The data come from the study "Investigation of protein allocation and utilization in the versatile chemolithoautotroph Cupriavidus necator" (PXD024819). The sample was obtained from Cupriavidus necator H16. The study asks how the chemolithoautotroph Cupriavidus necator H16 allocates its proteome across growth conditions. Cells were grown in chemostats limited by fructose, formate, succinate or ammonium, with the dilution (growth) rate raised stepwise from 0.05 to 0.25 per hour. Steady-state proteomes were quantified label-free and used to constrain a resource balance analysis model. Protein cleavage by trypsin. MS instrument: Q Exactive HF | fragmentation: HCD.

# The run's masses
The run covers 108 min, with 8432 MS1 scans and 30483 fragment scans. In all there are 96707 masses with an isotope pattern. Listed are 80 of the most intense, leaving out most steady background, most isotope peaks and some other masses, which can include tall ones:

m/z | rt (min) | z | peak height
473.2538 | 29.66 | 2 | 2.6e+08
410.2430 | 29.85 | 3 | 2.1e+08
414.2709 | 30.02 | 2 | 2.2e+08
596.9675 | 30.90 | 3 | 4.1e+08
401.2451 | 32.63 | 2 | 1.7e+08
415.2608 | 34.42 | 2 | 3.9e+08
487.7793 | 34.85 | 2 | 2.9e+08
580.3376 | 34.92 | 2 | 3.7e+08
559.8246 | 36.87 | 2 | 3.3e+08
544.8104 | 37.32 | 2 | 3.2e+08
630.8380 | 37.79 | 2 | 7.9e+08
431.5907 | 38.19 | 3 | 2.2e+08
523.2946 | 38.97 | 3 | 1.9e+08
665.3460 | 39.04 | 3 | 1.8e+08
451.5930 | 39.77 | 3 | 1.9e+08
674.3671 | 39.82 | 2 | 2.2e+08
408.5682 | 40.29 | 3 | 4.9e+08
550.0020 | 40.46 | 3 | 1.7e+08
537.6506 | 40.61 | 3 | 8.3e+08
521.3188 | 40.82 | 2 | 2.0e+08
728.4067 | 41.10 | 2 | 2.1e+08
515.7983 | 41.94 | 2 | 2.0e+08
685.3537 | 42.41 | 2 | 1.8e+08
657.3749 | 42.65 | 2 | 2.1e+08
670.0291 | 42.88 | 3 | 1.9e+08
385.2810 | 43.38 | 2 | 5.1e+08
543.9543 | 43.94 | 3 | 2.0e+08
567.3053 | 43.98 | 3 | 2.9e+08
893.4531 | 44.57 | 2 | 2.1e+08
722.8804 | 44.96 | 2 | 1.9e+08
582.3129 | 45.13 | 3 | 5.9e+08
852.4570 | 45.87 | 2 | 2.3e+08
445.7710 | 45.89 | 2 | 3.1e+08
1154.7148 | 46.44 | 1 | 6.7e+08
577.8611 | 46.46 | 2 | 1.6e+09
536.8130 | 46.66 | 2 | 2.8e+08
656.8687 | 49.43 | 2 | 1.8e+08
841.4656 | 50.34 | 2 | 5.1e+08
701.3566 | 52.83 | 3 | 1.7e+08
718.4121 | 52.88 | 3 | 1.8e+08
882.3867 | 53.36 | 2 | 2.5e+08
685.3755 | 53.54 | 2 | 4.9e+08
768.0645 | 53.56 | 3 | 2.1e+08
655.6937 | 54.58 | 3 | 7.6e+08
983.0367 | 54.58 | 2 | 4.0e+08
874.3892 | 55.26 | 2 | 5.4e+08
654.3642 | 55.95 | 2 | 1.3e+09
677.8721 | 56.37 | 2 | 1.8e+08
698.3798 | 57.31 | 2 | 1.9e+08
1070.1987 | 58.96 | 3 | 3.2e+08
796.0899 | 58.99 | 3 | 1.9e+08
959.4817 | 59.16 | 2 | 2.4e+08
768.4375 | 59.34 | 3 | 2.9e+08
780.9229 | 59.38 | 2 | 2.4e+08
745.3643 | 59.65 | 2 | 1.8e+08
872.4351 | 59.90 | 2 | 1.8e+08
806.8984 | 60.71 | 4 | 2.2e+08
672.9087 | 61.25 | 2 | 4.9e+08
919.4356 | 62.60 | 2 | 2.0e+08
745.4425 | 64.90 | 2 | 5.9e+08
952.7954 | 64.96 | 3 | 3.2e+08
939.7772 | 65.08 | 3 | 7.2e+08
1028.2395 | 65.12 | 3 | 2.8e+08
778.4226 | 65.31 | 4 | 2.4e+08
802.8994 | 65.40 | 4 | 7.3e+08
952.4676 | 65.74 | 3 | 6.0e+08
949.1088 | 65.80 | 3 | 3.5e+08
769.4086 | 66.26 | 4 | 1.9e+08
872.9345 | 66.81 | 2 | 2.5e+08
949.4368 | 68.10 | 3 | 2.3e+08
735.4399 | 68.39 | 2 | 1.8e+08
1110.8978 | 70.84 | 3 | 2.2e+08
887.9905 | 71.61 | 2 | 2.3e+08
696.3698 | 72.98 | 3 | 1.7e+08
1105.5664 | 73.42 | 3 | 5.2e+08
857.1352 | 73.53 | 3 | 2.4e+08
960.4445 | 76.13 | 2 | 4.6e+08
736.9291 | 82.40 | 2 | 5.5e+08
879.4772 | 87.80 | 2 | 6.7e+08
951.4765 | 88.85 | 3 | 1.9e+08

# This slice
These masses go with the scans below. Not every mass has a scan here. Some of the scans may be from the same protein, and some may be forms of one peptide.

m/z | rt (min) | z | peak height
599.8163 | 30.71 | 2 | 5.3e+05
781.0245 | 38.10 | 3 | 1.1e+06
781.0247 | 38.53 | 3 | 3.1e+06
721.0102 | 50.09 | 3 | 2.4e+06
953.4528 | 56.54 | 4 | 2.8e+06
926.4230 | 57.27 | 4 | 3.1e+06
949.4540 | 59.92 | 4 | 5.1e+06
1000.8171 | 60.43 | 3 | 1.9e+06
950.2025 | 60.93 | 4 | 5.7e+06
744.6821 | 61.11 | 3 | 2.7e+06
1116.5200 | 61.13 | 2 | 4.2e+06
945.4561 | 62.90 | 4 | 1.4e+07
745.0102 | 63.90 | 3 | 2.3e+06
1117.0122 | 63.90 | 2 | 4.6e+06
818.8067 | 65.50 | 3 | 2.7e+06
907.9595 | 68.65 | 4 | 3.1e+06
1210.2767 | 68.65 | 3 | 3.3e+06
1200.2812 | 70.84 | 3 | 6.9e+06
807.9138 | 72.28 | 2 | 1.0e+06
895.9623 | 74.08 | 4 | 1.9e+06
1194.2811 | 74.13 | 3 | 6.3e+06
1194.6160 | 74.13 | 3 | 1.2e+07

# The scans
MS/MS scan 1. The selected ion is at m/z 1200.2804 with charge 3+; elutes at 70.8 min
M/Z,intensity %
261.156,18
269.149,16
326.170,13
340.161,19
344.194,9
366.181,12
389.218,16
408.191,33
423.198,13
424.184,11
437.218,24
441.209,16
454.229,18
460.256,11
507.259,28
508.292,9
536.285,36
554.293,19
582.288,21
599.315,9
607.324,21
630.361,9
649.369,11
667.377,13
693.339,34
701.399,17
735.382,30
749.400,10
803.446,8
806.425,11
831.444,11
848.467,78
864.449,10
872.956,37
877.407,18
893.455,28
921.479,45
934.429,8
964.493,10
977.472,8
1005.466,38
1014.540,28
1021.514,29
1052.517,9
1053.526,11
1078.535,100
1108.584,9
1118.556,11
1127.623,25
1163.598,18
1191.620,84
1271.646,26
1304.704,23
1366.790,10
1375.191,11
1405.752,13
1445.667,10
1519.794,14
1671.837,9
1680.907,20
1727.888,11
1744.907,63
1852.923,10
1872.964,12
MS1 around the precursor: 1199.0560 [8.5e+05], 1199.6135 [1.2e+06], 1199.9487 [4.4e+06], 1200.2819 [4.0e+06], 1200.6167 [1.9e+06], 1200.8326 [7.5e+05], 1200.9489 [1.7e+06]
Matched peaks:
* 261.156 = y3
* 326.170 = internal-PEV
* 340.161 = internal-PQN
* 344.194 = y4-CH4SO
* 366.181 = b3
* 389.218 = internal-AFAV
* 408.191 = y4
* 424.184 = internal-PYY
* 437.218 = b4
* 441.209 = internal-PQNT
* 454.229 = internal-PEVQ
* 507.259 = y5
* 508.292 = a5
* 536.285 = b5
* 554.293 = internal-PQNTI
* 582.288 = internal-PEVQGA
* 607.324 = b6
* 667.377 = internal-PQNTII
* 693.339 = y6
* 735.382 = b7
* 806.425 = y7
* 831.444 = b8-NH3
* 848.467 = b8
* 864.449 = y17-NH3++
* 872.956 = y17++
* 893.455 = y8
* 964.493 = y9
* 1014.540 = y11-CH4SO
* 1021.514 = y10
* 1078.535 = y11
* 1108.584 = b10
* 1127.623 = y12-CH4SO
* 1163.598 = y23++
* 1191.620 = y12
* 1271.646 = b11
* 1304.704 = y13
* 1375.191 = y26++
* 1405.752 = y14
* 1519.794 = y15
* 1680.907 = y17-CH4SO
* 1727.888 = y17-NH3
* 1744.907 = y17
* 1852.923 = b17
* 1872.964 = y19
Rank 1: FAFAVAQLPYYPEVQGAPQNTIIGGASLWVM[Oxidation]GGK selected as M+2
Conf.: 99%
Protein: sn-glycerol-3-phosphate-binding periplasmic protein UgpB (ugpB, Q0K995)

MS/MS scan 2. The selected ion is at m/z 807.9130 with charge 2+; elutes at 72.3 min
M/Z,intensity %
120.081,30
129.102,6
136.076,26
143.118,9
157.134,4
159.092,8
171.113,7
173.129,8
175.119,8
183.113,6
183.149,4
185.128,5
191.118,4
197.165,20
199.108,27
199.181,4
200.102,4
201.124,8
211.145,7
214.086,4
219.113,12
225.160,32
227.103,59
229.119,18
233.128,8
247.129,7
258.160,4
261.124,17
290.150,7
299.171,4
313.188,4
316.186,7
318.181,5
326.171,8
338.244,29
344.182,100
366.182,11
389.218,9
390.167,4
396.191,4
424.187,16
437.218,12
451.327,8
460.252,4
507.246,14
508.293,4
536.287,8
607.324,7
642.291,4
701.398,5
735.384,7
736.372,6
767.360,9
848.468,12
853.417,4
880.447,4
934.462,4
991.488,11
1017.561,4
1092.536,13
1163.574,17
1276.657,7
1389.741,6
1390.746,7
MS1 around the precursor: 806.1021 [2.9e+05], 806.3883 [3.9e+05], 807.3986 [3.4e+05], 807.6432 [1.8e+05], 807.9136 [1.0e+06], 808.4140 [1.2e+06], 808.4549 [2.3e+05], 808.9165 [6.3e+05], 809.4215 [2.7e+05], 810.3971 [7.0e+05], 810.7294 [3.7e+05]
Matched peaks:
* 120.081 = immonium F
* 136.076 = immonium Y
* 143.118 = internal-AV-CO
* 171.113 = internal-AV
* 183.149 = internal-LP-CO
* 191.118 = a2
* 199.108 = internal-PE-CO
* 200.102 = internal-AQ
* 211.145 = internal-LP
* 219.113 = b2
* 227.103 = internal-PE
* 229.119 = y2-H2O
* 233.128 = internal-PY-CO
* 247.129 = y2
* 261.124 = internal-PY
* 290.150 = internal-AFA
* 299.171 = internal-VAQ
* 313.188 = internal-AQL
* 318.181 = internal-FAV
* 326.171 = y3-H2O
* 344.182 = y3
* 366.182 = b3
* 389.218 = internal-AFAV
* 390.167 = internal-YPE
* 424.187 = internal-PYY
* 437.218 = b4
* 507.246 = y4
* 508.293 = a5
* 536.287 = b5
* 607.324 = b6
* 735.384 = b7
* 767.360 = y6
* 848.468 = b8
* 880.447 = y7
Rank 1: FAFAVAQLPYYPEV
Conf.: 99%
Protein: sn-glycerol-3-phosphate-binding periplasmic protein UgpB (ugpB, Q0K995)

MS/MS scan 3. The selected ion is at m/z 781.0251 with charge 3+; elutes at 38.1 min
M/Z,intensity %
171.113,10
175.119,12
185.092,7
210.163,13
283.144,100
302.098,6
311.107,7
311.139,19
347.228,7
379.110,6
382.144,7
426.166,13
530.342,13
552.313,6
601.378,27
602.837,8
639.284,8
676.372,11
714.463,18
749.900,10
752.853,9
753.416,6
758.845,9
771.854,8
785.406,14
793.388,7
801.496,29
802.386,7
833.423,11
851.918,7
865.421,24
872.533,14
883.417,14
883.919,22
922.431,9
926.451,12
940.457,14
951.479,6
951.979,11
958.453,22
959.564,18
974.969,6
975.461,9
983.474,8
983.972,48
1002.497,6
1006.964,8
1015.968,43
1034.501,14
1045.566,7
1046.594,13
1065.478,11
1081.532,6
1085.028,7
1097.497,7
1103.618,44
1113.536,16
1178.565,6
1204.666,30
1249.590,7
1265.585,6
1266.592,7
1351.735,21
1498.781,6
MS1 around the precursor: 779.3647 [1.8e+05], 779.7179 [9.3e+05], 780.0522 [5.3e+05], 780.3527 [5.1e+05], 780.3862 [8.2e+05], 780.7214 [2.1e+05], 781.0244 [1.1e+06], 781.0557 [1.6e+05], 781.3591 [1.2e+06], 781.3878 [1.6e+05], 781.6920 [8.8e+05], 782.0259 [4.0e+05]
Matched peaks:
* 283.144 = a2
* 302.098 = internal-N[Deamidated]GE
* 311.139 = b2
* 379.110 = internal-C[Carbamidomethyl]AM[Oxidation]
* 426.166 = b3
* 530.342 = y4
* 552.313 = y11++
* 601.378 = y5
* 602.837 = y12++
* 676.372 = y13++
* 714.463 = y6
* 785.406 = y15++
* 801.496 = y7
* 833.423 = y16-CH4SO++
* 865.421 = y16++
* 872.533 = y8
* 926.451 = y18-CH4SO++
* 958.453 = y18++
* 959.564 = y9
* 983.972 = y19-CH4SO++
* 1006.964 = y19-H2O++
* 1015.968 = y19++
* 1046.594 = y10
* 1097.497 = y20++
* 1103.618 = y11
* 1204.666 = y12
* 1351.735 = y13
* 1498.781 = y14
Rank 1: FYN[Deamidated]GEC[Carbamidomethyl]AM[Oxidation]FTGSSASLANIRK
Conf.: 99%
Protein: sn-glycerol-3-phosphate-binding periplasmic protein UgpB (ugpB, Q0K995)

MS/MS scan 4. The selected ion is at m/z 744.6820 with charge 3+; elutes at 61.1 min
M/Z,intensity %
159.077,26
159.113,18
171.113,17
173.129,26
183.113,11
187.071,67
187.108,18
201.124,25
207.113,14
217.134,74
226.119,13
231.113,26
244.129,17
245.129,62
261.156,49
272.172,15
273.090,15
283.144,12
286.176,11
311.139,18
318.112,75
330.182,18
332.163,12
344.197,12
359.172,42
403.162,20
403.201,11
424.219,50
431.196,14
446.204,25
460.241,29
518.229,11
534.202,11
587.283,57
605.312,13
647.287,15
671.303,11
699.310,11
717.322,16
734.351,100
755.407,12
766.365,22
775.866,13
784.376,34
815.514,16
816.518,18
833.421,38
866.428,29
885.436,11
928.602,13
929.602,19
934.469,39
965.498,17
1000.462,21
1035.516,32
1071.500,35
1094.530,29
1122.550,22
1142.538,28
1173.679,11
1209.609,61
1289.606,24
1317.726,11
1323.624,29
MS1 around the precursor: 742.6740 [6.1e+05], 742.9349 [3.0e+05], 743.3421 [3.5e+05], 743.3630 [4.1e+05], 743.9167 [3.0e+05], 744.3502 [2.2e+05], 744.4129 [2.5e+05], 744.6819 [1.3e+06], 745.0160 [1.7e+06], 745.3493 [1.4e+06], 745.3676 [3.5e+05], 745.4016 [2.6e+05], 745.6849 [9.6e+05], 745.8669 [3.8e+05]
Matched peaks:
* 159.077 = a2
* 173.129 = internal-LS-CO
* 183.113 = internal-LS-H2O
* 187.071 = b2
* 201.124 = internal-LS
* 217.134 = internal-FP-CO
* 244.129 = y2-NH3
* 245.129 = internal-FP
* 261.156 = y2
* 283.144 = internal-FY-CO
* 311.139 = internal-FY
* 318.112 = b3
* 332.163 = internal-MLS
* 359.172 = internal-PFN
* 403.201 = a4
* 424.219 = y3
* 431.196 = b4
* 446.204 = internal-PFNS
* 518.229 = b5
* 587.283 = y4
* 647.287 = b6-H2O
* 717.322 = y5-NH3
* 734.351 = y5
* 775.866 = y13-NH3++
* 784.376 = y13++
* 833.421 = y6
* 934.469 = y7
* 1035.516 = y8
* 1122.550 = y9
* 1323.624 = y11
Rank 1: GEMLSFPFNSSTTVFYYNK
Conf.: 99%
Protein: sn-glycerol-3-phosphate-binding periplasmic protein UgpB (ugpB, Q0K995)

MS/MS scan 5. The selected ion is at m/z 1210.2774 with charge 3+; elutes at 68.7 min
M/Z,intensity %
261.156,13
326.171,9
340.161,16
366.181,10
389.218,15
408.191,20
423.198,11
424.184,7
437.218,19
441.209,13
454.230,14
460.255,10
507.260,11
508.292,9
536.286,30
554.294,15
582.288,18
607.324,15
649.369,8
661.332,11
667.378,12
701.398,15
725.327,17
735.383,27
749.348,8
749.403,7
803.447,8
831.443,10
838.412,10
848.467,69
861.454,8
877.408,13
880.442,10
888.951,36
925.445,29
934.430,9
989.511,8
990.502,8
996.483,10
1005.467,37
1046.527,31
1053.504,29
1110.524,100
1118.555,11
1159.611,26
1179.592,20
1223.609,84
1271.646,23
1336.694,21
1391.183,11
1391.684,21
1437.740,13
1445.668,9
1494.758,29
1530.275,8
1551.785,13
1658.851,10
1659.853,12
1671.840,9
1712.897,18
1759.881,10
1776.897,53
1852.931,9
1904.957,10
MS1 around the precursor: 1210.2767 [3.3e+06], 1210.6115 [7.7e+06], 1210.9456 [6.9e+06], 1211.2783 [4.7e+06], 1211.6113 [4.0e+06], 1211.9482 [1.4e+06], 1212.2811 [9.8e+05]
Relative to scan 2, this peptide measures about 2014.00 Da heavier. The peaks in common include that scan's b3, b4, b5, b6, b7 and b8.
Matched peaks:
* 261.156 = y3
* 326.171 = internal-PEV
* 340.161 = internal-PQN
* 366.181 = b3
* 389.218 = internal-AFAV
* 408.191 = y4
* 424.184 = internal-PYY
* 437.218 = b4
* 441.209 = internal-PQNT
* 454.230 = internal-PEVQ
* 507.260 = y5
* 508.292 = a5
* 536.286 = b5
* 554.294 = internal-PQNTI
* 582.288 = internal-PEVQGA
* 607.324 = b6
* 661.332 = y6-CH4SO
* 667.378 = internal-PQNTII
* 725.327 = y6
* 735.383 = b7
* 749.348 = internal-PYYPEV
* 831.443 = b8-NH3
* 838.412 = y7
* 848.467 = b8
* 880.442 = y17-NH3++
* 888.951 = y17++
* 925.445 = y8
* 989.511 = y10-CH4SO
* 996.483 = y9
* 1046.527 = y11-CH4SO
* 1053.504 = y10
* 1110.524 = y11
* 1159.611 = y12-CH4SO
* 1179.592 = y23++
* 1223.609 = y12
* 1271.646 = b11
* 1336.694 = y13
* 1391.183 = y26++
* 1391.684 = y26++ 13C
* 1437.740 = y14
* 1551.785 = y15
* 1712.897 = y17-CH4SO
* 1759.881 = y17-NH3
* 1776.897 = y17
* 1852.931 = b17
* 1904.957 = y19
Rank 1: FAFAVAQLPYYPEVQGAPQNTIIGGASLW[Dioxidation]VM[Oxidation]GGK
Conf.: 90%
Protein: sn-glycerol-3-phosphate-binding periplasmic protein UgpB (ugpB, Q0K995)

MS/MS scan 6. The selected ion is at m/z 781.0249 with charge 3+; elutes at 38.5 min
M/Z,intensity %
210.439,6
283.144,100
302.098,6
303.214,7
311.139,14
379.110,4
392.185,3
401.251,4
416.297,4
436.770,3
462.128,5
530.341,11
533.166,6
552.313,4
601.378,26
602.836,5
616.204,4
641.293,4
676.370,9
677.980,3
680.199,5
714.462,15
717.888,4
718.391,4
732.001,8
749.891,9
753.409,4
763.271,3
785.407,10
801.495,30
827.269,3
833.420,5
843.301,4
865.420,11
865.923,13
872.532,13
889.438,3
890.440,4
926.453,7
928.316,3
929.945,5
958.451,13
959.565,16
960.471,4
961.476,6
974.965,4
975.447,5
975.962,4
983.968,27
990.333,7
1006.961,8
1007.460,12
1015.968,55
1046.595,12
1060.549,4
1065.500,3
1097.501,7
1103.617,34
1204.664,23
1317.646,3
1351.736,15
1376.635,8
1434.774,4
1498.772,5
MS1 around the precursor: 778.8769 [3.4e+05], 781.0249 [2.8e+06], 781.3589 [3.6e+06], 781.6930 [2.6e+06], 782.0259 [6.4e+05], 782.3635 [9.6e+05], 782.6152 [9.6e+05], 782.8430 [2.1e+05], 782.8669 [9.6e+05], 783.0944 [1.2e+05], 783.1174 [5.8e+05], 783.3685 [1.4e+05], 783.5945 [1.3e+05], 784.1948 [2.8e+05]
Same precursor as scan 3 and at about the same time. Shared peaks include scan 3's y13, y13++, y14, y15++, y16++, y18++, y19++ and y20++.
Matched peaks:
* 283.144 = a2
* 302.098 = internal-N[Deamidated]GE
* 303.214 = y2
* 311.139 = b2
* 379.110 = internal-C[Carbamidomethyl]AM[Oxidation]
* 401.251 = y7++
* 416.297 = y3
* 436.770 = y8++
* 462.128 = internal-N[Deamidated]GEC[Carbamidomethyl]
* 530.341 = y4
* 552.313 = y11++
* 601.378 = y5
* 602.836 = y12++
* 676.370 = y13++
* 714.462 = y6
* 717.888 = y14-CH4SO++
* 718.391 = y14-CH4SO++ 13C
* 732.001 = y20+++
* 749.891 = y14++
* 753.409 = y15-CH4SO++
* 785.407 = y15++
* 801.495 = y7
* 833.420 = y16-CH4SO++
* 843.301 = b7
* 865.420 = y16++
* 865.923 = y16++ 13C
* 872.532 = y8
* 926.453 = y18-CH4SO++
* 929.945 = y17++
* 958.451 = y18++
* 959.565 = y9
* 983.968 = y19-CH4SO++
* 990.333 = b8
* 1006.961 = y19-H2O++
* 1007.460 = y19-NH3++
* 1015.968 = y19++
* 1046.595 = y10
* 1065.500 = y20-CH4SO++
* 1097.501 = y20++
* 1103.617 = y11
* 1204.664 = y12
* 1351.736 = y13
* 1434.774 = y14-CH4SO
* 1498.772 = y14
Rank 1: FYN[Deamidated]GEC[Carbamidomethyl]AM[Oxidation]FTGSSASLANIRK
Conf.: 99%
Protein: sn-glycerol-3-phosphate-binding periplasmic protein UgpB (ugpB, Q0K995)

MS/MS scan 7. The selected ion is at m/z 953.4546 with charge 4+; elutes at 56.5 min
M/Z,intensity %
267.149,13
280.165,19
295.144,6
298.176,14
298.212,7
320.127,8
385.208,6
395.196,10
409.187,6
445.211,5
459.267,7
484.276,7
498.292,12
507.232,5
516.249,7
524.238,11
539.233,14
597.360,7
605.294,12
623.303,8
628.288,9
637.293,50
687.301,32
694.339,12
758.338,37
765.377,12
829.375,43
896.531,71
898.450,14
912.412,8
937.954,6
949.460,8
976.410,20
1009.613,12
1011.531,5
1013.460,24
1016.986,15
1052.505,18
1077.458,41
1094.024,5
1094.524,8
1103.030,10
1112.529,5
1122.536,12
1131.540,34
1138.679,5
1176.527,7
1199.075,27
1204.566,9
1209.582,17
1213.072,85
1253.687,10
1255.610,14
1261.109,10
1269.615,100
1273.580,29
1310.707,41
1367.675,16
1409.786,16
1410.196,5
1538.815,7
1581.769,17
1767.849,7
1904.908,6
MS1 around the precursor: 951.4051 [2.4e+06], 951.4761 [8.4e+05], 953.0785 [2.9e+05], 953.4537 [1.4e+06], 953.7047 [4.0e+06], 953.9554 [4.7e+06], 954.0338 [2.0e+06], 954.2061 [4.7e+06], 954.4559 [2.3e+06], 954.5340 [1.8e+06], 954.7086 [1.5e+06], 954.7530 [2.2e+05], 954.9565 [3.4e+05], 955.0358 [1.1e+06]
Matched peaks:
* 267.149 = a2
* 280.165 = internal-PVT-H2O
* 295.144 = b2
* 298.176 = internal-PVT
* 320.127 = internal-TM[Oxidation]A
* 395.196 = y3
* 409.187 = b3
* 445.211 = internal-PVTM[Oxidation]
* 507.232 = y9-CH4SO++
* 516.249 = internal-PVTM[Oxidation]A
* 524.238 = y4
* 539.233 = y9++
* 605.294 = y11-CH4SO++
* 623.303 = y5-CH4SO
* 628.288 = y11-H2O++
* 637.293 = y11++
* 687.301 = y5
* 694.339 = y6-CH4SO
* 758.338 = y6
* 765.377 = y7-CH4SO
* 829.375 = y7
* 912.412 = y8-CH4SO
* 976.410 = y8
* 1013.460 = y9-CH4SO
* 1016.986 = b16++
* 1052.505 = b17++
* 1077.458 = y9
* 1094.024 = b18-H2O++
* 1094.524 = b18-NH3++
* 1103.030 = b18++
* 1112.529 = y10-CH4SO
* 1122.536 = b19-H2O++
* 1131.540 = b19++
* 1176.527 = y10
* 1204.566 = b20-NH3++
* 1209.582 = y11-CH4SO
* 1213.072 = b20++
* 1261.109 = b21-NH3++
* 1269.615 = b21++
* 1273.580 = y11
* 1367.675 = b23++
* 1581.769 = b13
* 1767.849 = b14
* 1904.908 = b15
Rank 1: FFNFLSRPEIQSDWHQATGYLPVTM[Oxidation]AAYEM[Oxidation]TK
Conf.: 99%
Protein: sn-glycerol-3-phosphate-binding periplasmic protein UgpB (ugpB, Q0K995)
Probable co-eluting peptide: AIIAEVGDEIPVQLGGGIR, charge 2, m/z 954.03; its peaks: b3 298.212, y5 459.267, b5 498.292, b6 597.360, y9 896.531, b9 898.450, y10 1009.613, b10 1011.531, y12 1253.687, y13 1310.707, y15 1538.815

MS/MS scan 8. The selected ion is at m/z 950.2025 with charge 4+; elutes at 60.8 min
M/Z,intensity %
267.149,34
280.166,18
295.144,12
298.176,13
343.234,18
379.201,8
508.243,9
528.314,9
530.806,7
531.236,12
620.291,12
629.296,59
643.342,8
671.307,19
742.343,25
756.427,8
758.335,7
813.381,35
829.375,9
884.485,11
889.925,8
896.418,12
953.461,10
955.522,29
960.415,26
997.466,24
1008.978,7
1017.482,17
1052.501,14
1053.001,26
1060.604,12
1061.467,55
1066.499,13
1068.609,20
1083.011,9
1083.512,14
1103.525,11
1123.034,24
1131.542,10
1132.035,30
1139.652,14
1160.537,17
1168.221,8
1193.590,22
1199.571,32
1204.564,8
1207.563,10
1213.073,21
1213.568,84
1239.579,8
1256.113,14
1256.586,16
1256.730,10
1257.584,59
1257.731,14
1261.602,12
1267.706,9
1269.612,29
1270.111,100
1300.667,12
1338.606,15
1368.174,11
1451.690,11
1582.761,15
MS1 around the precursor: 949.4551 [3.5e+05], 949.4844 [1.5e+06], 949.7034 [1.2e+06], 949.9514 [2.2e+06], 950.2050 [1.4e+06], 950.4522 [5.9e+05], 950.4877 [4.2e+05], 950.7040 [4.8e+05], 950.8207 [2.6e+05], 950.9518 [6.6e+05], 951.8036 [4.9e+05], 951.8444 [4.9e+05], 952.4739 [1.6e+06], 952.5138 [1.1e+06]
Matched peaks:
* 267.149 = a2
* 280.166 = internal-PVT-H2O
* 295.144 = b2
* 298.176 = internal-PVT
* 379.201 = y3
* 508.243 = y4
* 531.236 = y9++
* 620.291 = y11-H2O++
* 629.296 = y11++
* 671.307 = y5
* 742.343 = y6
* 813.381 = y7
* 896.418 = y8-CH4SO
* 953.461 = b15++
* 960.415 = y8
* 997.466 = y9-CH4SO
* 1008.978 = b16-NH3++
* 1017.482 = b16++
* 1053.001 = b17++
* 1061.467 = y9
* 1103.525 = b18++
* 1123.034 = b19-H2O++
* 1132.035 = b19++
* 1160.537 = y10
* 1193.590 = y11-CH4SO
* 1204.564 = b20-H2O++
* 1213.568 = b20++
* 1239.579 = y11-H2O
* 1257.584 = y11
* 1261.602 = b21-NH3++
* 1270.111 = b21++
* 1368.174 = b23++
* 1582.761 = b13
Rank 1: FFN[Deamidated]FLSRPEIQSDWHQATGYLPVTM[Oxidation]AAYEMTK selected as M+2
Conf.: 70%
Lower-ranked matches: FFNFLSRPEIQ[Deamidated]SDWHQATGYLPVTM[Oxidation]AAYEMTK selected as M+2 (prob. 15%)
Protein: sn-glycerol-3-phosphate-binding periplasmic protein UgpB (ugpB, Q0K995)

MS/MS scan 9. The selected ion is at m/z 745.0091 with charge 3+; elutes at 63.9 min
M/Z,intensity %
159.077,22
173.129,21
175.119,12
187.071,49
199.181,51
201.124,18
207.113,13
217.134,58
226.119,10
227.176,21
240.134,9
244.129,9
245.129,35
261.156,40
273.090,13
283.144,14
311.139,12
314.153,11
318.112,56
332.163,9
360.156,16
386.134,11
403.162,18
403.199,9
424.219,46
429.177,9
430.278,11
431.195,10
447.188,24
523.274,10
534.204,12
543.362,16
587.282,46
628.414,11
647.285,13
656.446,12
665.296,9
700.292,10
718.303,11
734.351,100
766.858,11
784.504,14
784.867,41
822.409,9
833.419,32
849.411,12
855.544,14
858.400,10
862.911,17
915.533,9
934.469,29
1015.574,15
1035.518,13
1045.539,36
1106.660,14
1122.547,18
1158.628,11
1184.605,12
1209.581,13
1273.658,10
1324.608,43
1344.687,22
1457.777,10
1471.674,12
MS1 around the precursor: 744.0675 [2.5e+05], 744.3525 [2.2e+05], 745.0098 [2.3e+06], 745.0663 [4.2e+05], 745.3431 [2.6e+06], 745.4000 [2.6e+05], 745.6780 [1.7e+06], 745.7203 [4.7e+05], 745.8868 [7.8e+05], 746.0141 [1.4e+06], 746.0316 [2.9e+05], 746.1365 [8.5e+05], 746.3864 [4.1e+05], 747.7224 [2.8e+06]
Relative to scan 4, this peptide measures about 0.98 Da heavier. Recurring here: that scan's y2, y3, y4, y5, y6, y7, y8 and y9. Moved by the same mass, divided by the ion's charge: scan 4's y11 to 1324.608, y13++ to 784.867.
Matched peaks:
* 159.077 = a2
* 173.129 = internal-LS-CO
* 187.071 = b2
* 201.124 = internal-LS
* 217.134 = internal-FP-CO
* 244.129 = y2-NH3
* 245.129 = internal-FP
* 261.156 = y2
* 283.144 = internal-FY-CO
* 311.139 = internal-FY
* 314.153 = internal-MLS-H2O
* 318.112 = b3
* 332.163 = internal-MLS
* 360.156 = internal-PFN[Deamidated]
* 403.199 = a4
* 424.219 = y3
* 431.195 = b4
* 447.188 = internal-PFN[Deamidated]S
* 587.282 = y4
* 647.285 = b6-H2O
* 665.296 = b6
* 734.351 = y5
* 784.867 = y13++
* 833.419 = y6
* 858.400 = y14++
* 934.469 = y7
* 1035.518 = y8
* 1122.547 = y9
* 1209.581 = y10
* 1324.608 = y11
* 1471.674 = y12
Rank 1: GEMLSFPFN[Deamidated]SSTTVFYYNK
Conf.: 99%
Protein: sn-glycerol-3-phosphate-binding periplasmic protein UgpB (ugpB, Q0K995)

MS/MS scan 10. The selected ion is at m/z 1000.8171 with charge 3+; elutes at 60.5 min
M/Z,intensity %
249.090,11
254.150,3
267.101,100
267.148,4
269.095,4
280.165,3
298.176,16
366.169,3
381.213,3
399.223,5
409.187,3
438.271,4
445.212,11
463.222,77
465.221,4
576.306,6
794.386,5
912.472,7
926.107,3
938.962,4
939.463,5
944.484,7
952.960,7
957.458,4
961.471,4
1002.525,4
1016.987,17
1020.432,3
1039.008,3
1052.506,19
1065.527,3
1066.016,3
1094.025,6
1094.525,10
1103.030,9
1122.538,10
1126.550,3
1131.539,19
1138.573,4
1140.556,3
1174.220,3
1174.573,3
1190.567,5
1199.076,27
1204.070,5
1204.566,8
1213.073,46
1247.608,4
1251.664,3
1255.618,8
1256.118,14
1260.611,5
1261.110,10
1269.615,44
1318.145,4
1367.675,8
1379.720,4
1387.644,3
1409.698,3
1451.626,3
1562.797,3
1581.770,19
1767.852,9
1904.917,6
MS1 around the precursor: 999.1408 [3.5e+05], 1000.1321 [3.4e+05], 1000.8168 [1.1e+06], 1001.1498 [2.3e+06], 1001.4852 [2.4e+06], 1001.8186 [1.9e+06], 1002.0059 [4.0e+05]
Against scan 7, this peptide measures about 810.36 Da lighter. Recurring here: scan 7's b15, b16++, b17++, b18++, b19++, b20++, b21++ and b23++. Shifted by that mass: scan 7's y9 to 267.101 (y2 here), y10 to 366.169 (y3 here), y11 to 463.222 (y4 here).
Matched peaks:
* 249.090 = y2-H2O
* 267.101 = y2
* 267.148 = a2
* 280.165 = internal-PVT-H2O
* 298.176 = internal-PVT
* 366.169 = y3
* 399.223 = y4-CH4SO
* 409.187 = b3
* 445.212 = y4-H2O
* 463.222 = y4
* 576.306 = y5
* 912.472 = b7
* 952.960 = b15++
* 1016.987 = b16++
* 1052.506 = b17++
* 1094.025 = b18-H2O++
* 1094.525 = b18-NH3++
* 1103.030 = b18++
* 1122.538 = b19-H2O++
* 1131.539 = b19++
* 1138.573 = b9
* 1204.070 = b20-H2O++
* 1204.566 = b20-NH3++
* 1213.073 = b20++
* 1251.664 = b10
* 1260.611 = b21-H2O++
* 1261.110 = b21-NH3++
* 1269.615 = b21++
* 1318.145 = b22++
* 1367.675 = b23++
* 1379.720 = b11
* 1409.698 = b24-NH3++
* 1581.770 = b13
* 1767.852 = b14
* 1904.917 = b15
Rank 1: FFNFLSRPEIQSDWHQATGYLPVTM[Oxidation]
Conf.: 99%
Protein: sn-glycerol-3-phosphate-binding periplasmic protein UgpB (ugpB, Q0K995)

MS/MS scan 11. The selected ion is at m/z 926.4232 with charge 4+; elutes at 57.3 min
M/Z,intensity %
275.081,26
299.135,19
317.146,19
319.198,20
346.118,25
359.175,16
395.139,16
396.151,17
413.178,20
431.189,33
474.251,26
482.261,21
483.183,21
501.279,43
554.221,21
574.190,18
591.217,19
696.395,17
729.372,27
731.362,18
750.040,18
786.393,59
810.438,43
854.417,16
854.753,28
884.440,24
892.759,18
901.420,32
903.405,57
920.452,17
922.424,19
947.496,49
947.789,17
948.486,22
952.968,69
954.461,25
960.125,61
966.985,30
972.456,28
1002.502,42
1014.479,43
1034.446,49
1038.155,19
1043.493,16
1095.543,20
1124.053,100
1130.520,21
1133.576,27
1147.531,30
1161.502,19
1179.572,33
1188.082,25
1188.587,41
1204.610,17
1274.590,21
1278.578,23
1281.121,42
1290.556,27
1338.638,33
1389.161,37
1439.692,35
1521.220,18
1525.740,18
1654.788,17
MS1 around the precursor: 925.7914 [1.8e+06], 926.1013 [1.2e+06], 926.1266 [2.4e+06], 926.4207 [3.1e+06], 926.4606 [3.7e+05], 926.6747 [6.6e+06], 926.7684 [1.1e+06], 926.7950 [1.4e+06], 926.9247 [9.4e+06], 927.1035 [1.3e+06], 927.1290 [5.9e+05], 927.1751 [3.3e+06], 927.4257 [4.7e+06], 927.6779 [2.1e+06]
Matched peaks:
* 275.081 = internal-NC[Carbamidomethyl]
* 299.135 = b4-H2O
* 317.146 = b4
* 319.198 = y3
* 346.118 = internal-NC[Carbamidomethyl]A
* 395.139 = internal-C[Carbamidomethyl]AY
* 413.178 = b5-H2O
* 431.189 = b5
* 474.251 = y8++
* 482.261 = y4
* 574.190 = b6-NH3
* 591.217 = b6
* 696.395 = y6
* 810.438 = y7
* 854.417 = y21+++
* 854.753 = y21+++ 13C
* 884.440 = y15++
* 892.759 = y22+++
* 947.496 = y8
* 952.968 = y16++
* 960.125 = y24+++
* 1002.502 = y17++
* 1014.479 = y25+++
* 1038.155 = y26+++
* 1095.543 = y18++
* 1124.053 = y19++
* 1133.576 = y9
* 1179.572 = y20-NH3++
* 1188.082 = y20++
* 1188.587 = y20++ 13C
* 1204.610 = y10
* 1281.121 = y21++
* 1338.638 = y22++
* 1389.161 = y23++
* 1439.692 = y24++
* 1521.220 = y25++
* 1525.740 = y13
* 1654.788 = y14
Rank 1: ASGTNC[Carbamidomethyl]AYTTDWQGWVHLESFSAWHNTLYATK
Conf.: 99%
Protein: sn-glycerol-3-phosphate-binding periplasmic protein UgpB (ugpB, Q0K995)
Probable co-eluting peptide: NMITGAAQMDGAILVC[Carbamidomethyl]SAADGPMPQTR, charge 3, m/z 926.10; its peaks: b3 359.175, y4 501.279, y6 729.372, y7 786.393, y8 901.420, y9 972.456, y10 1043.493, y11 1130.520, b12 1161.502, b13 1274.590, y12 1290.556

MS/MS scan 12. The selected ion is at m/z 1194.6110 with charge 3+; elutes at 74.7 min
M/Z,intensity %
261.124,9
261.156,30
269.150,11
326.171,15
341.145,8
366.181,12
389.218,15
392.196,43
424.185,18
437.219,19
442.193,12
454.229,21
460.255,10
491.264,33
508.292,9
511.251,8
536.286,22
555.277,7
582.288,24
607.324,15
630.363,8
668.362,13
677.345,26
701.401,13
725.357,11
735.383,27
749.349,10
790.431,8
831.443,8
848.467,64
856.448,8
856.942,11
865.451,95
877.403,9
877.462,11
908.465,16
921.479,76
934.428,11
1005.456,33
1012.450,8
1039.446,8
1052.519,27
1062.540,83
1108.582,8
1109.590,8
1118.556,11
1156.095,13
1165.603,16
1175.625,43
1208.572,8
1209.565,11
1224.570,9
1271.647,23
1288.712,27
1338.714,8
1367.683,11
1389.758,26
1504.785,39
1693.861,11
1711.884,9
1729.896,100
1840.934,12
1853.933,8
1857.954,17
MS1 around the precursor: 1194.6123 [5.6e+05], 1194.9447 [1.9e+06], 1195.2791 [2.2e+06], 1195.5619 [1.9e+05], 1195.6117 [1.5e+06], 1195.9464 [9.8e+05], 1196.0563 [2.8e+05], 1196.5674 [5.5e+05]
Relative to scan 2, the neutral mass is about 1967.00 Da heavier. Shared peaks include scan 2's b3, b4, b5, b6, b7 and b8.
Matched peaks:
* 261.124 = internal-PY
* 261.156 = y3
* 326.171 = internal-PEV
* 341.145 = internal-PQN[Deamidated]
* 366.181 = b3
* 389.218 = internal-AFAV
* 392.196 = y4
* 424.185 = internal-PYY
* 437.219 = b4
* 442.193 = internal-PQN[Deamidated]T
* 454.229 = internal-PEVQ
* 491.264 = y5
* 508.292 = a5
* 511.251 = internal-PEVQG
* 536.286 = b5
* 555.277 = internal-PQN[Deamidated]TI
* 582.288 = internal-PEVQGA
* 607.324 = b6
* 668.362 = internal-PQN[Deamidated]TII
* 677.345 = y6
* 735.383 = b7
* 749.349 = internal-PYYPEV
* 790.431 = y7
* 831.443 = b8-NH3
* 848.467 = b8
* 856.448 = y17-H2O++
* 856.942 = y17-NH3++
* 865.451 = y17++
* 877.462 = y8
* 1062.540 = y11
* 1108.582 = b10
* 1109.590 = b10 13C
* 1156.095 = y23++
* 1175.625 = y12
* 1271.647 = b11
* 1288.712 = y13
* 1367.683 = y26++
* 1389.758 = y14
* 1504.785 = y15
* 1711.884 = y17-H2O
* 1729.896 = y17
* 1840.934 = y19-NH3
* 1857.954 = y19
Rank 1: FAFAVAQLPYYPEVQGAPQN[Deamidated]TIIGGASLWVMGGK
Conf.: 98%
Protein: sn-glycerol-3-phosphate-binding periplasmic protein UgpB (ugpB, Q0K995)

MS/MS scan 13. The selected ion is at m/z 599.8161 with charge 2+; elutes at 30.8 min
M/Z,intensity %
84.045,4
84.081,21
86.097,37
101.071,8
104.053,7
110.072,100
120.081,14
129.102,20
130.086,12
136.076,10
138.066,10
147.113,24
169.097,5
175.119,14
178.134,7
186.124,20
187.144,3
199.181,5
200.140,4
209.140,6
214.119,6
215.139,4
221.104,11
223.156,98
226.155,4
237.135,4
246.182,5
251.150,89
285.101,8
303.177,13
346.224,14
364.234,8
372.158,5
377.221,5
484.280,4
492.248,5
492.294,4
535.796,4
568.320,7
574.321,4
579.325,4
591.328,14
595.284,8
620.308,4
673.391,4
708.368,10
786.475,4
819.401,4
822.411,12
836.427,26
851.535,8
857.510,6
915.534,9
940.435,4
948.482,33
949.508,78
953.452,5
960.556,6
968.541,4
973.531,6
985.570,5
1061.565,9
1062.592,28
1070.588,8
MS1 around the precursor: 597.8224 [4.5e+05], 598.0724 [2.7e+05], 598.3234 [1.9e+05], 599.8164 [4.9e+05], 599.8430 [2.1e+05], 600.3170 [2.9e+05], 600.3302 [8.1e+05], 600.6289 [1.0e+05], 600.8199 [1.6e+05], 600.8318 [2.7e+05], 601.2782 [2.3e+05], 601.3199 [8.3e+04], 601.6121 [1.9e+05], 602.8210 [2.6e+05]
Matched peaks:
* 84.045 = immonium Q-NH3
* 84.081 = immonium K-NH3
* 86.097 = immonium L/I
* 101.071 = immonium Q
* 104.053 = immonium M
* 110.072 = immonium H
* 129.102 = y1-H2O
* 130.086 = y1-NH3
* 147.113 = y1
* 187.144 = internal-IT-CO
* 215.139 = internal-IT
* 223.156 = a2
* 246.182 = y2
* 251.150 = b2
* 377.221 = y3
* 492.248 = y4
* 579.325 = b5
* 620.308 = y5
* 822.411 = b7
* 948.482 = y8
* 953.452 = b8
* 1061.565 = y9
Rank 1: HITNLQDMVK
Conf.: 99%
Protein: sn-glycerol-3-phosphate-binding periplasmic protein UgpB (ugpB, Q0K995)
Probable co-eluting peptide: HLIQLYEQR, charge 2, m/z 600.33; its peaks: y1 175.119, y2 303.177, b3 364.234, b4 492.294, y4 595.284, y5 708.368, y6 836.427, y7 949.508, y8 1062.592

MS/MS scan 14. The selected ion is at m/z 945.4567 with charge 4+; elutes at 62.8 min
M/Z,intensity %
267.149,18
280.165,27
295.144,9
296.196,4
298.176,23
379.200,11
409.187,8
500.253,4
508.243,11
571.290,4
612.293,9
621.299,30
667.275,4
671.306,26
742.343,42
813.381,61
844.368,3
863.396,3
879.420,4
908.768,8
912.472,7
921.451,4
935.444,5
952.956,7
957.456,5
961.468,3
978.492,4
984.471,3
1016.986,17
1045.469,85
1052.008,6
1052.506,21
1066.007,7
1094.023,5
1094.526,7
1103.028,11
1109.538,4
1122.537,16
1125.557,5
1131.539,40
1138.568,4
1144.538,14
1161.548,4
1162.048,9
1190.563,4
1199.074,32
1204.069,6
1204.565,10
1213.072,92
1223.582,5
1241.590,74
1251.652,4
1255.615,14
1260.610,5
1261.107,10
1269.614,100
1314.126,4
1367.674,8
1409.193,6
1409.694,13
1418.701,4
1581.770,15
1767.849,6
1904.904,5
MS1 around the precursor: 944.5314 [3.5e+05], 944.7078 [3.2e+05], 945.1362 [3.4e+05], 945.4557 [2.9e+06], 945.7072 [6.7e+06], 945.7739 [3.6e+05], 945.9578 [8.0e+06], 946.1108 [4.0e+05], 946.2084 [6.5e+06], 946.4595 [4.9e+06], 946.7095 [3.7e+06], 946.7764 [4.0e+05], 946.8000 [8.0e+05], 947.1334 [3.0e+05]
Relative to scan 7, this peptide measures about 31.99 Da lighter. Shared peaks include that scan's b15, b16++, b17++, b18++, b19++, b20++, b21++ and b23++. Moved by the same mass, divided by the ion's charge: scan 7's y9 to 1045.469, y10 to 1144.538, y11 to 1241.590, y11++ to 621.299.
Matched peaks:
* 267.149 = a2
* 280.165 = internal-PVT-H2O
* 295.144 = b2
* 298.176 = internal-PVT
* 379.200 = y3
* 409.187 = b3
* 500.253 = internal-PVTMA
* 508.243 = y4
* 571.290 = internal-PVTMAA
* 612.293 = y11-H2O++
* 621.299 = y11++
* 671.306 = y5
* 742.343 = y6
* 813.381 = y7
* 912.472 = b7
* 952.956 = b15++
* 1016.986 = b16++
* 1045.469 = y9
* 1052.506 = b17++
* 1094.023 = b18-H2O++
* 1094.526 = b18-H2O++ 13C
* 1103.028 = b18++
* 1122.537 = b19-H2O++
* 1131.539 = b19++
* 1138.568 = b9
* 1144.538 = y10
* 1204.069 = b20-H2O++
* 1204.565 = b20-NH3++
* 1213.072 = b20++
* 1223.582 = y11-H2O
* 1241.590 = y11
* 1251.652 = b10
* 1260.610 = b21-H2O++
* 1261.107 = b21-NH3++
* 1269.614 = b21++
* 1367.674 = b23++
* 1409.193 = b24-H2O++
* 1409.694 = b24-NH3++
* 1581.770 = b13
* 1767.849 = b14
* 1904.904 = b15
Rank 1: FFNFLSRPEIQSDWHQATGYLPVTMAAYEMTK
Conf.: 99%
Protein: sn-glycerol-3-phosphate-binding periplasmic protein UgpB (ugpB, Q0K995)

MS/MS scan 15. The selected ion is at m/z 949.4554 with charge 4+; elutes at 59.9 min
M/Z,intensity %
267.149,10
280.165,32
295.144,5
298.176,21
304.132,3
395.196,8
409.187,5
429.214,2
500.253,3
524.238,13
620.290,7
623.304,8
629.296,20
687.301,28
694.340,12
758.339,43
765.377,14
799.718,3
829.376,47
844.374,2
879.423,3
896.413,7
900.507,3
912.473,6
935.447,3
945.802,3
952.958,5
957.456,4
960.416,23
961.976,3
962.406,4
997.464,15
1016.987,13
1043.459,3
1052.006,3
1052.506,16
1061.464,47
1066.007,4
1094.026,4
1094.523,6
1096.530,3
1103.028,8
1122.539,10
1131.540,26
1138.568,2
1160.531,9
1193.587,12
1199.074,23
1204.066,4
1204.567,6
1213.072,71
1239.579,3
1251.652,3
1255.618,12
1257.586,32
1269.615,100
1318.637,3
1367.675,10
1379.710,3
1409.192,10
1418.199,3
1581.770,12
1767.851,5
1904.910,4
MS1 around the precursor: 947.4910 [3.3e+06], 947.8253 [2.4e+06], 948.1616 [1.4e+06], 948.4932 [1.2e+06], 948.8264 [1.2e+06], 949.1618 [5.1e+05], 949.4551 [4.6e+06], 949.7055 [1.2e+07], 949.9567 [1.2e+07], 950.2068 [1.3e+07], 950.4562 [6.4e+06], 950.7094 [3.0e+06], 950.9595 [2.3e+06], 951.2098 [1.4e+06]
Compared with scan 7, this peptide measures about 16.00 Da lighter. The peaks in common include scan 7's b20++, b21++, b23++, y3, y4, y5, y6 and y7. Shifted by that mass, divided by the ion's charge: scan 7's y8 to 960.416, y9 to 1061.464, y10 to 1160.531, y11 to 1257.586, y11++ to 629.296.
Matched peaks:
* 267.149 = a2
* 280.165 = internal-PVT-H2O
* 295.144 = b2
* 298.176 = internal-PVT
* 304.132 = internal-TMA
* 395.196 = y3
* 409.187 = b3
* 429.214 = internal-PVTM
* 500.253 = internal-PVTMA
* 524.238 = y4
* 620.290 = y11-H2O++
* 623.304 = y5-CH4SO
* 629.296 = y11++
* 687.301 = y5
* 694.340 = y6-CH4SO
* 758.339 = y6
* 765.377 = y7-CH4SO
* 829.376 = y7
* 896.413 = y8-CH4SO
* 912.473 = b7
* 945.802 = b24+++
* 952.958 = b15++
* 960.416 = y8
* 997.464 = y9-CH4SO
* 1016.987 = b16++
* 1043.459 = y9-H2O
* 1052.506 = b17++
* 1061.464 = y9
* 1094.026 = b18-H2O++
* 1094.523 = b18-NH3++
* 1096.530 = y10-CH4SO
* 1103.028 = b18++
* 1122.539 = b19-H2O++
* 1131.540 = b19++
* 1138.568 = b9
* 1160.531 = y10
* 1193.587 = y11-CH4SO
* 1204.066 = b20-H2O++
* 1204.567 = b20-NH3++
* 1213.072 = b20++
* 1239.579 = y11-H2O
* 1251.652 = b10
* 1257.586 = y11
* 1269.615 = b21++
* 1367.675 = b23++
* 1379.710 = b11
* 1409.192 = b24-H2O++
* 1418.199 = b24++
* 1581.770 = b13
* 1767.851 = b14
* 1904.910 = b15
Rank 1: FFNFLSRPEIQSDWHQATGYLPVTMAAYEM[Oxidation]TK
Conf.: 99%
Protein: sn-glycerol-3-phosphate-binding periplasmic protein UgpB (ugpB, Q0K995)

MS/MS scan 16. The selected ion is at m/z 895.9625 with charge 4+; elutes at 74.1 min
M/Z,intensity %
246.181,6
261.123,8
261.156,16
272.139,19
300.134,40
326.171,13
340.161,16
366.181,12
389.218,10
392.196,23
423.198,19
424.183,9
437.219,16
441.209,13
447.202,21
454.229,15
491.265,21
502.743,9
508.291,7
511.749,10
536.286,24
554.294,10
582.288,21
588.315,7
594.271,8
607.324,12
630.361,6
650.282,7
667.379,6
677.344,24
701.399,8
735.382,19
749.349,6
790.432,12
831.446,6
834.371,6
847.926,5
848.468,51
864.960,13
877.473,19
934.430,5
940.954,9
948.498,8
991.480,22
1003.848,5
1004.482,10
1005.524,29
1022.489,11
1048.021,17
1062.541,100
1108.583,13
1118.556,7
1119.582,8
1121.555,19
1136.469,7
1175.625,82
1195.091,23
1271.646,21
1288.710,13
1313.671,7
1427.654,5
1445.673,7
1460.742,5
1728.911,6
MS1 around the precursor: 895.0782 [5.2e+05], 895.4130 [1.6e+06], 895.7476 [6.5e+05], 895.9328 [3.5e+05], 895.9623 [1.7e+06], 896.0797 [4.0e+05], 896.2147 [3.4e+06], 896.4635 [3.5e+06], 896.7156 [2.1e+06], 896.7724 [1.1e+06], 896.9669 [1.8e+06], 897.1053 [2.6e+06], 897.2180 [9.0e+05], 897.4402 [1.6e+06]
Compared with scan 12, this peptide measures about 0.99 Da lighter. The peaks in common include scan 12's y3, y4, y5, y6, y7, y11, y12 and y13. Moved by the same mass, divided by the ion's charge: scan 12's y17 to 1728.911, y17++ to 864.960.
Matched peaks:
* 261.123 = internal-PY
* 261.156 = y3
* 326.171 = internal-PEV
* 340.161 = internal-PQN
* 366.181 = b3
* 389.218 = internal-AFAV
* 392.196 = y4
* 437.219 = b4
* 441.209 = internal-PQNT
* 454.229 = internal-PEVQ
* 491.265 = y5
* 508.291 = a5
* 536.286 = b5
* 554.294 = internal-PQNTI
* 582.288 = internal-PEVQGA
* 588.315 = y12++
* 607.324 = b6
* 650.282 = internal-PYYPE
* 667.379 = internal-PQNTII
* 677.344 = y6
* 735.382 = b7
* 749.349 = internal-PYYPEV
* 790.432 = y7
* 831.446 = b8-NH3
* 848.468 = b8
* 864.960 = y17++
* 948.498 = y9
* 1005.524 = y10
* 1062.541 = y11
* 1108.583 = b10
* 1175.625 = y12
* 1271.646 = b11
* 1288.710 = y13
* 1728.911 = y17
Rank 1: FAFAVAQLPYYPEVQGAPQNTIIGGASLWVMGGK
Conf.: 99%
Protein: sn-glycerol-3-phosphate-binding periplasmic protein UgpB (ugpB, Q0K995)

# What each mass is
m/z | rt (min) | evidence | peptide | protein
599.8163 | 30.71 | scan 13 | HITNLQDMVK | ugpB
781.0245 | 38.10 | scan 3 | FYN[Deamidated]GEC[Carbamidomethyl]AM[Oxidation]FTGSSASLANIRK | ugpB
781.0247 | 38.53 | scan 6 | FYN[Deamidated]GEC[Carbamidomethyl]AM[Oxidation]FTGSSASLANIRK | ugpB
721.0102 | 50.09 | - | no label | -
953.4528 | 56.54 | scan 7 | FFNFLSRPEIQSDWHQATGYLPVTM[Oxidation]AAYEM[Oxidation]TK | ugpB
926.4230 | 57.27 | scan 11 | ASGTNC[Carbamidomethyl]AYTTDWQGWVHLESFSAWHNTLYATK | ugpB
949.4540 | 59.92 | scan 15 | FFNFLSRPEIQSDWHQATGYLPVTMAAYEM[Oxidation]TK | ugpB
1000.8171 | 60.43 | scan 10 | FFNFLSRPEIQSDWHQATGYLPVTM[Oxidation] | ugpB
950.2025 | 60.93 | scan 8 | FFN[Deamidated]FLSRPEIQSDWHQATGYLPVTM[Oxidation]AAYEMTK selected as M+2 (uncertain) | ugpB
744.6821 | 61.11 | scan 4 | GEMLSFPFNSSTTVFYYNK | ugpB
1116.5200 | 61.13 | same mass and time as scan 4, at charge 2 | GEMLSFPFNSSTTVFYYNK | ugpB
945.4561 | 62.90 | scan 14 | FFNFLSRPEIQSDWHQATGYLPVTMAAYEMTK | ugpB
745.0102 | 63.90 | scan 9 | GEMLSFPFN[Deamidated]SSTTVFYYNK | ugpB
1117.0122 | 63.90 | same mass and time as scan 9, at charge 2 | GEMLSFPFN[Deamidated]SSTTVFYYNK | ugpB
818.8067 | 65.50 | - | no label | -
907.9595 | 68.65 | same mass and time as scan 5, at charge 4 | FAFAVAQLPYYPEVQGAPQNTIIGGASLW[Dioxidation]VM[Oxidation]GGK | ugpB
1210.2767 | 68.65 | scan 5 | FAFAVAQLPYYPEVQGAPQNTIIGGASLW[Dioxidation]VM[Oxidation]GGK | ugpB
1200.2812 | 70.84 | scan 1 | FAFAVAQLPYYPEVQGAPQNTIIGGASLWVM[Oxidation]GGK selected as M+2 | ugpB
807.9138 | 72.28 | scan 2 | FAFAVAQLPYYPEV | ugpB
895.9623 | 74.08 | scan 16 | FAFAVAQLPYYPEVQGAPQNTIIGGASLWVMGGK | ugpB
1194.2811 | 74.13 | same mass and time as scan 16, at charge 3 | FAFAVAQLPYYPEVQGAPQNTIIGGASLWVMGGK | ugpB
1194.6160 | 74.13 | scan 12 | FAFAVAQLPYYPEVQGAPQN[Deamidated]TIIGGASLWVMGGK | ugpB

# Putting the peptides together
- Scans 1, 2, 3, 4, 5, 6, 7, 8, 9, 10, 11, 12, 13, 14, 15 and 16: 8 peptides of sn-glycerol-3-phosphate-binding periplasmic protein UgpB (ugpB, Q0K995). These scans cover residues 135-153, 182-213, 234-243, 260-280, 284-317 and 328-359 of its 438 residues.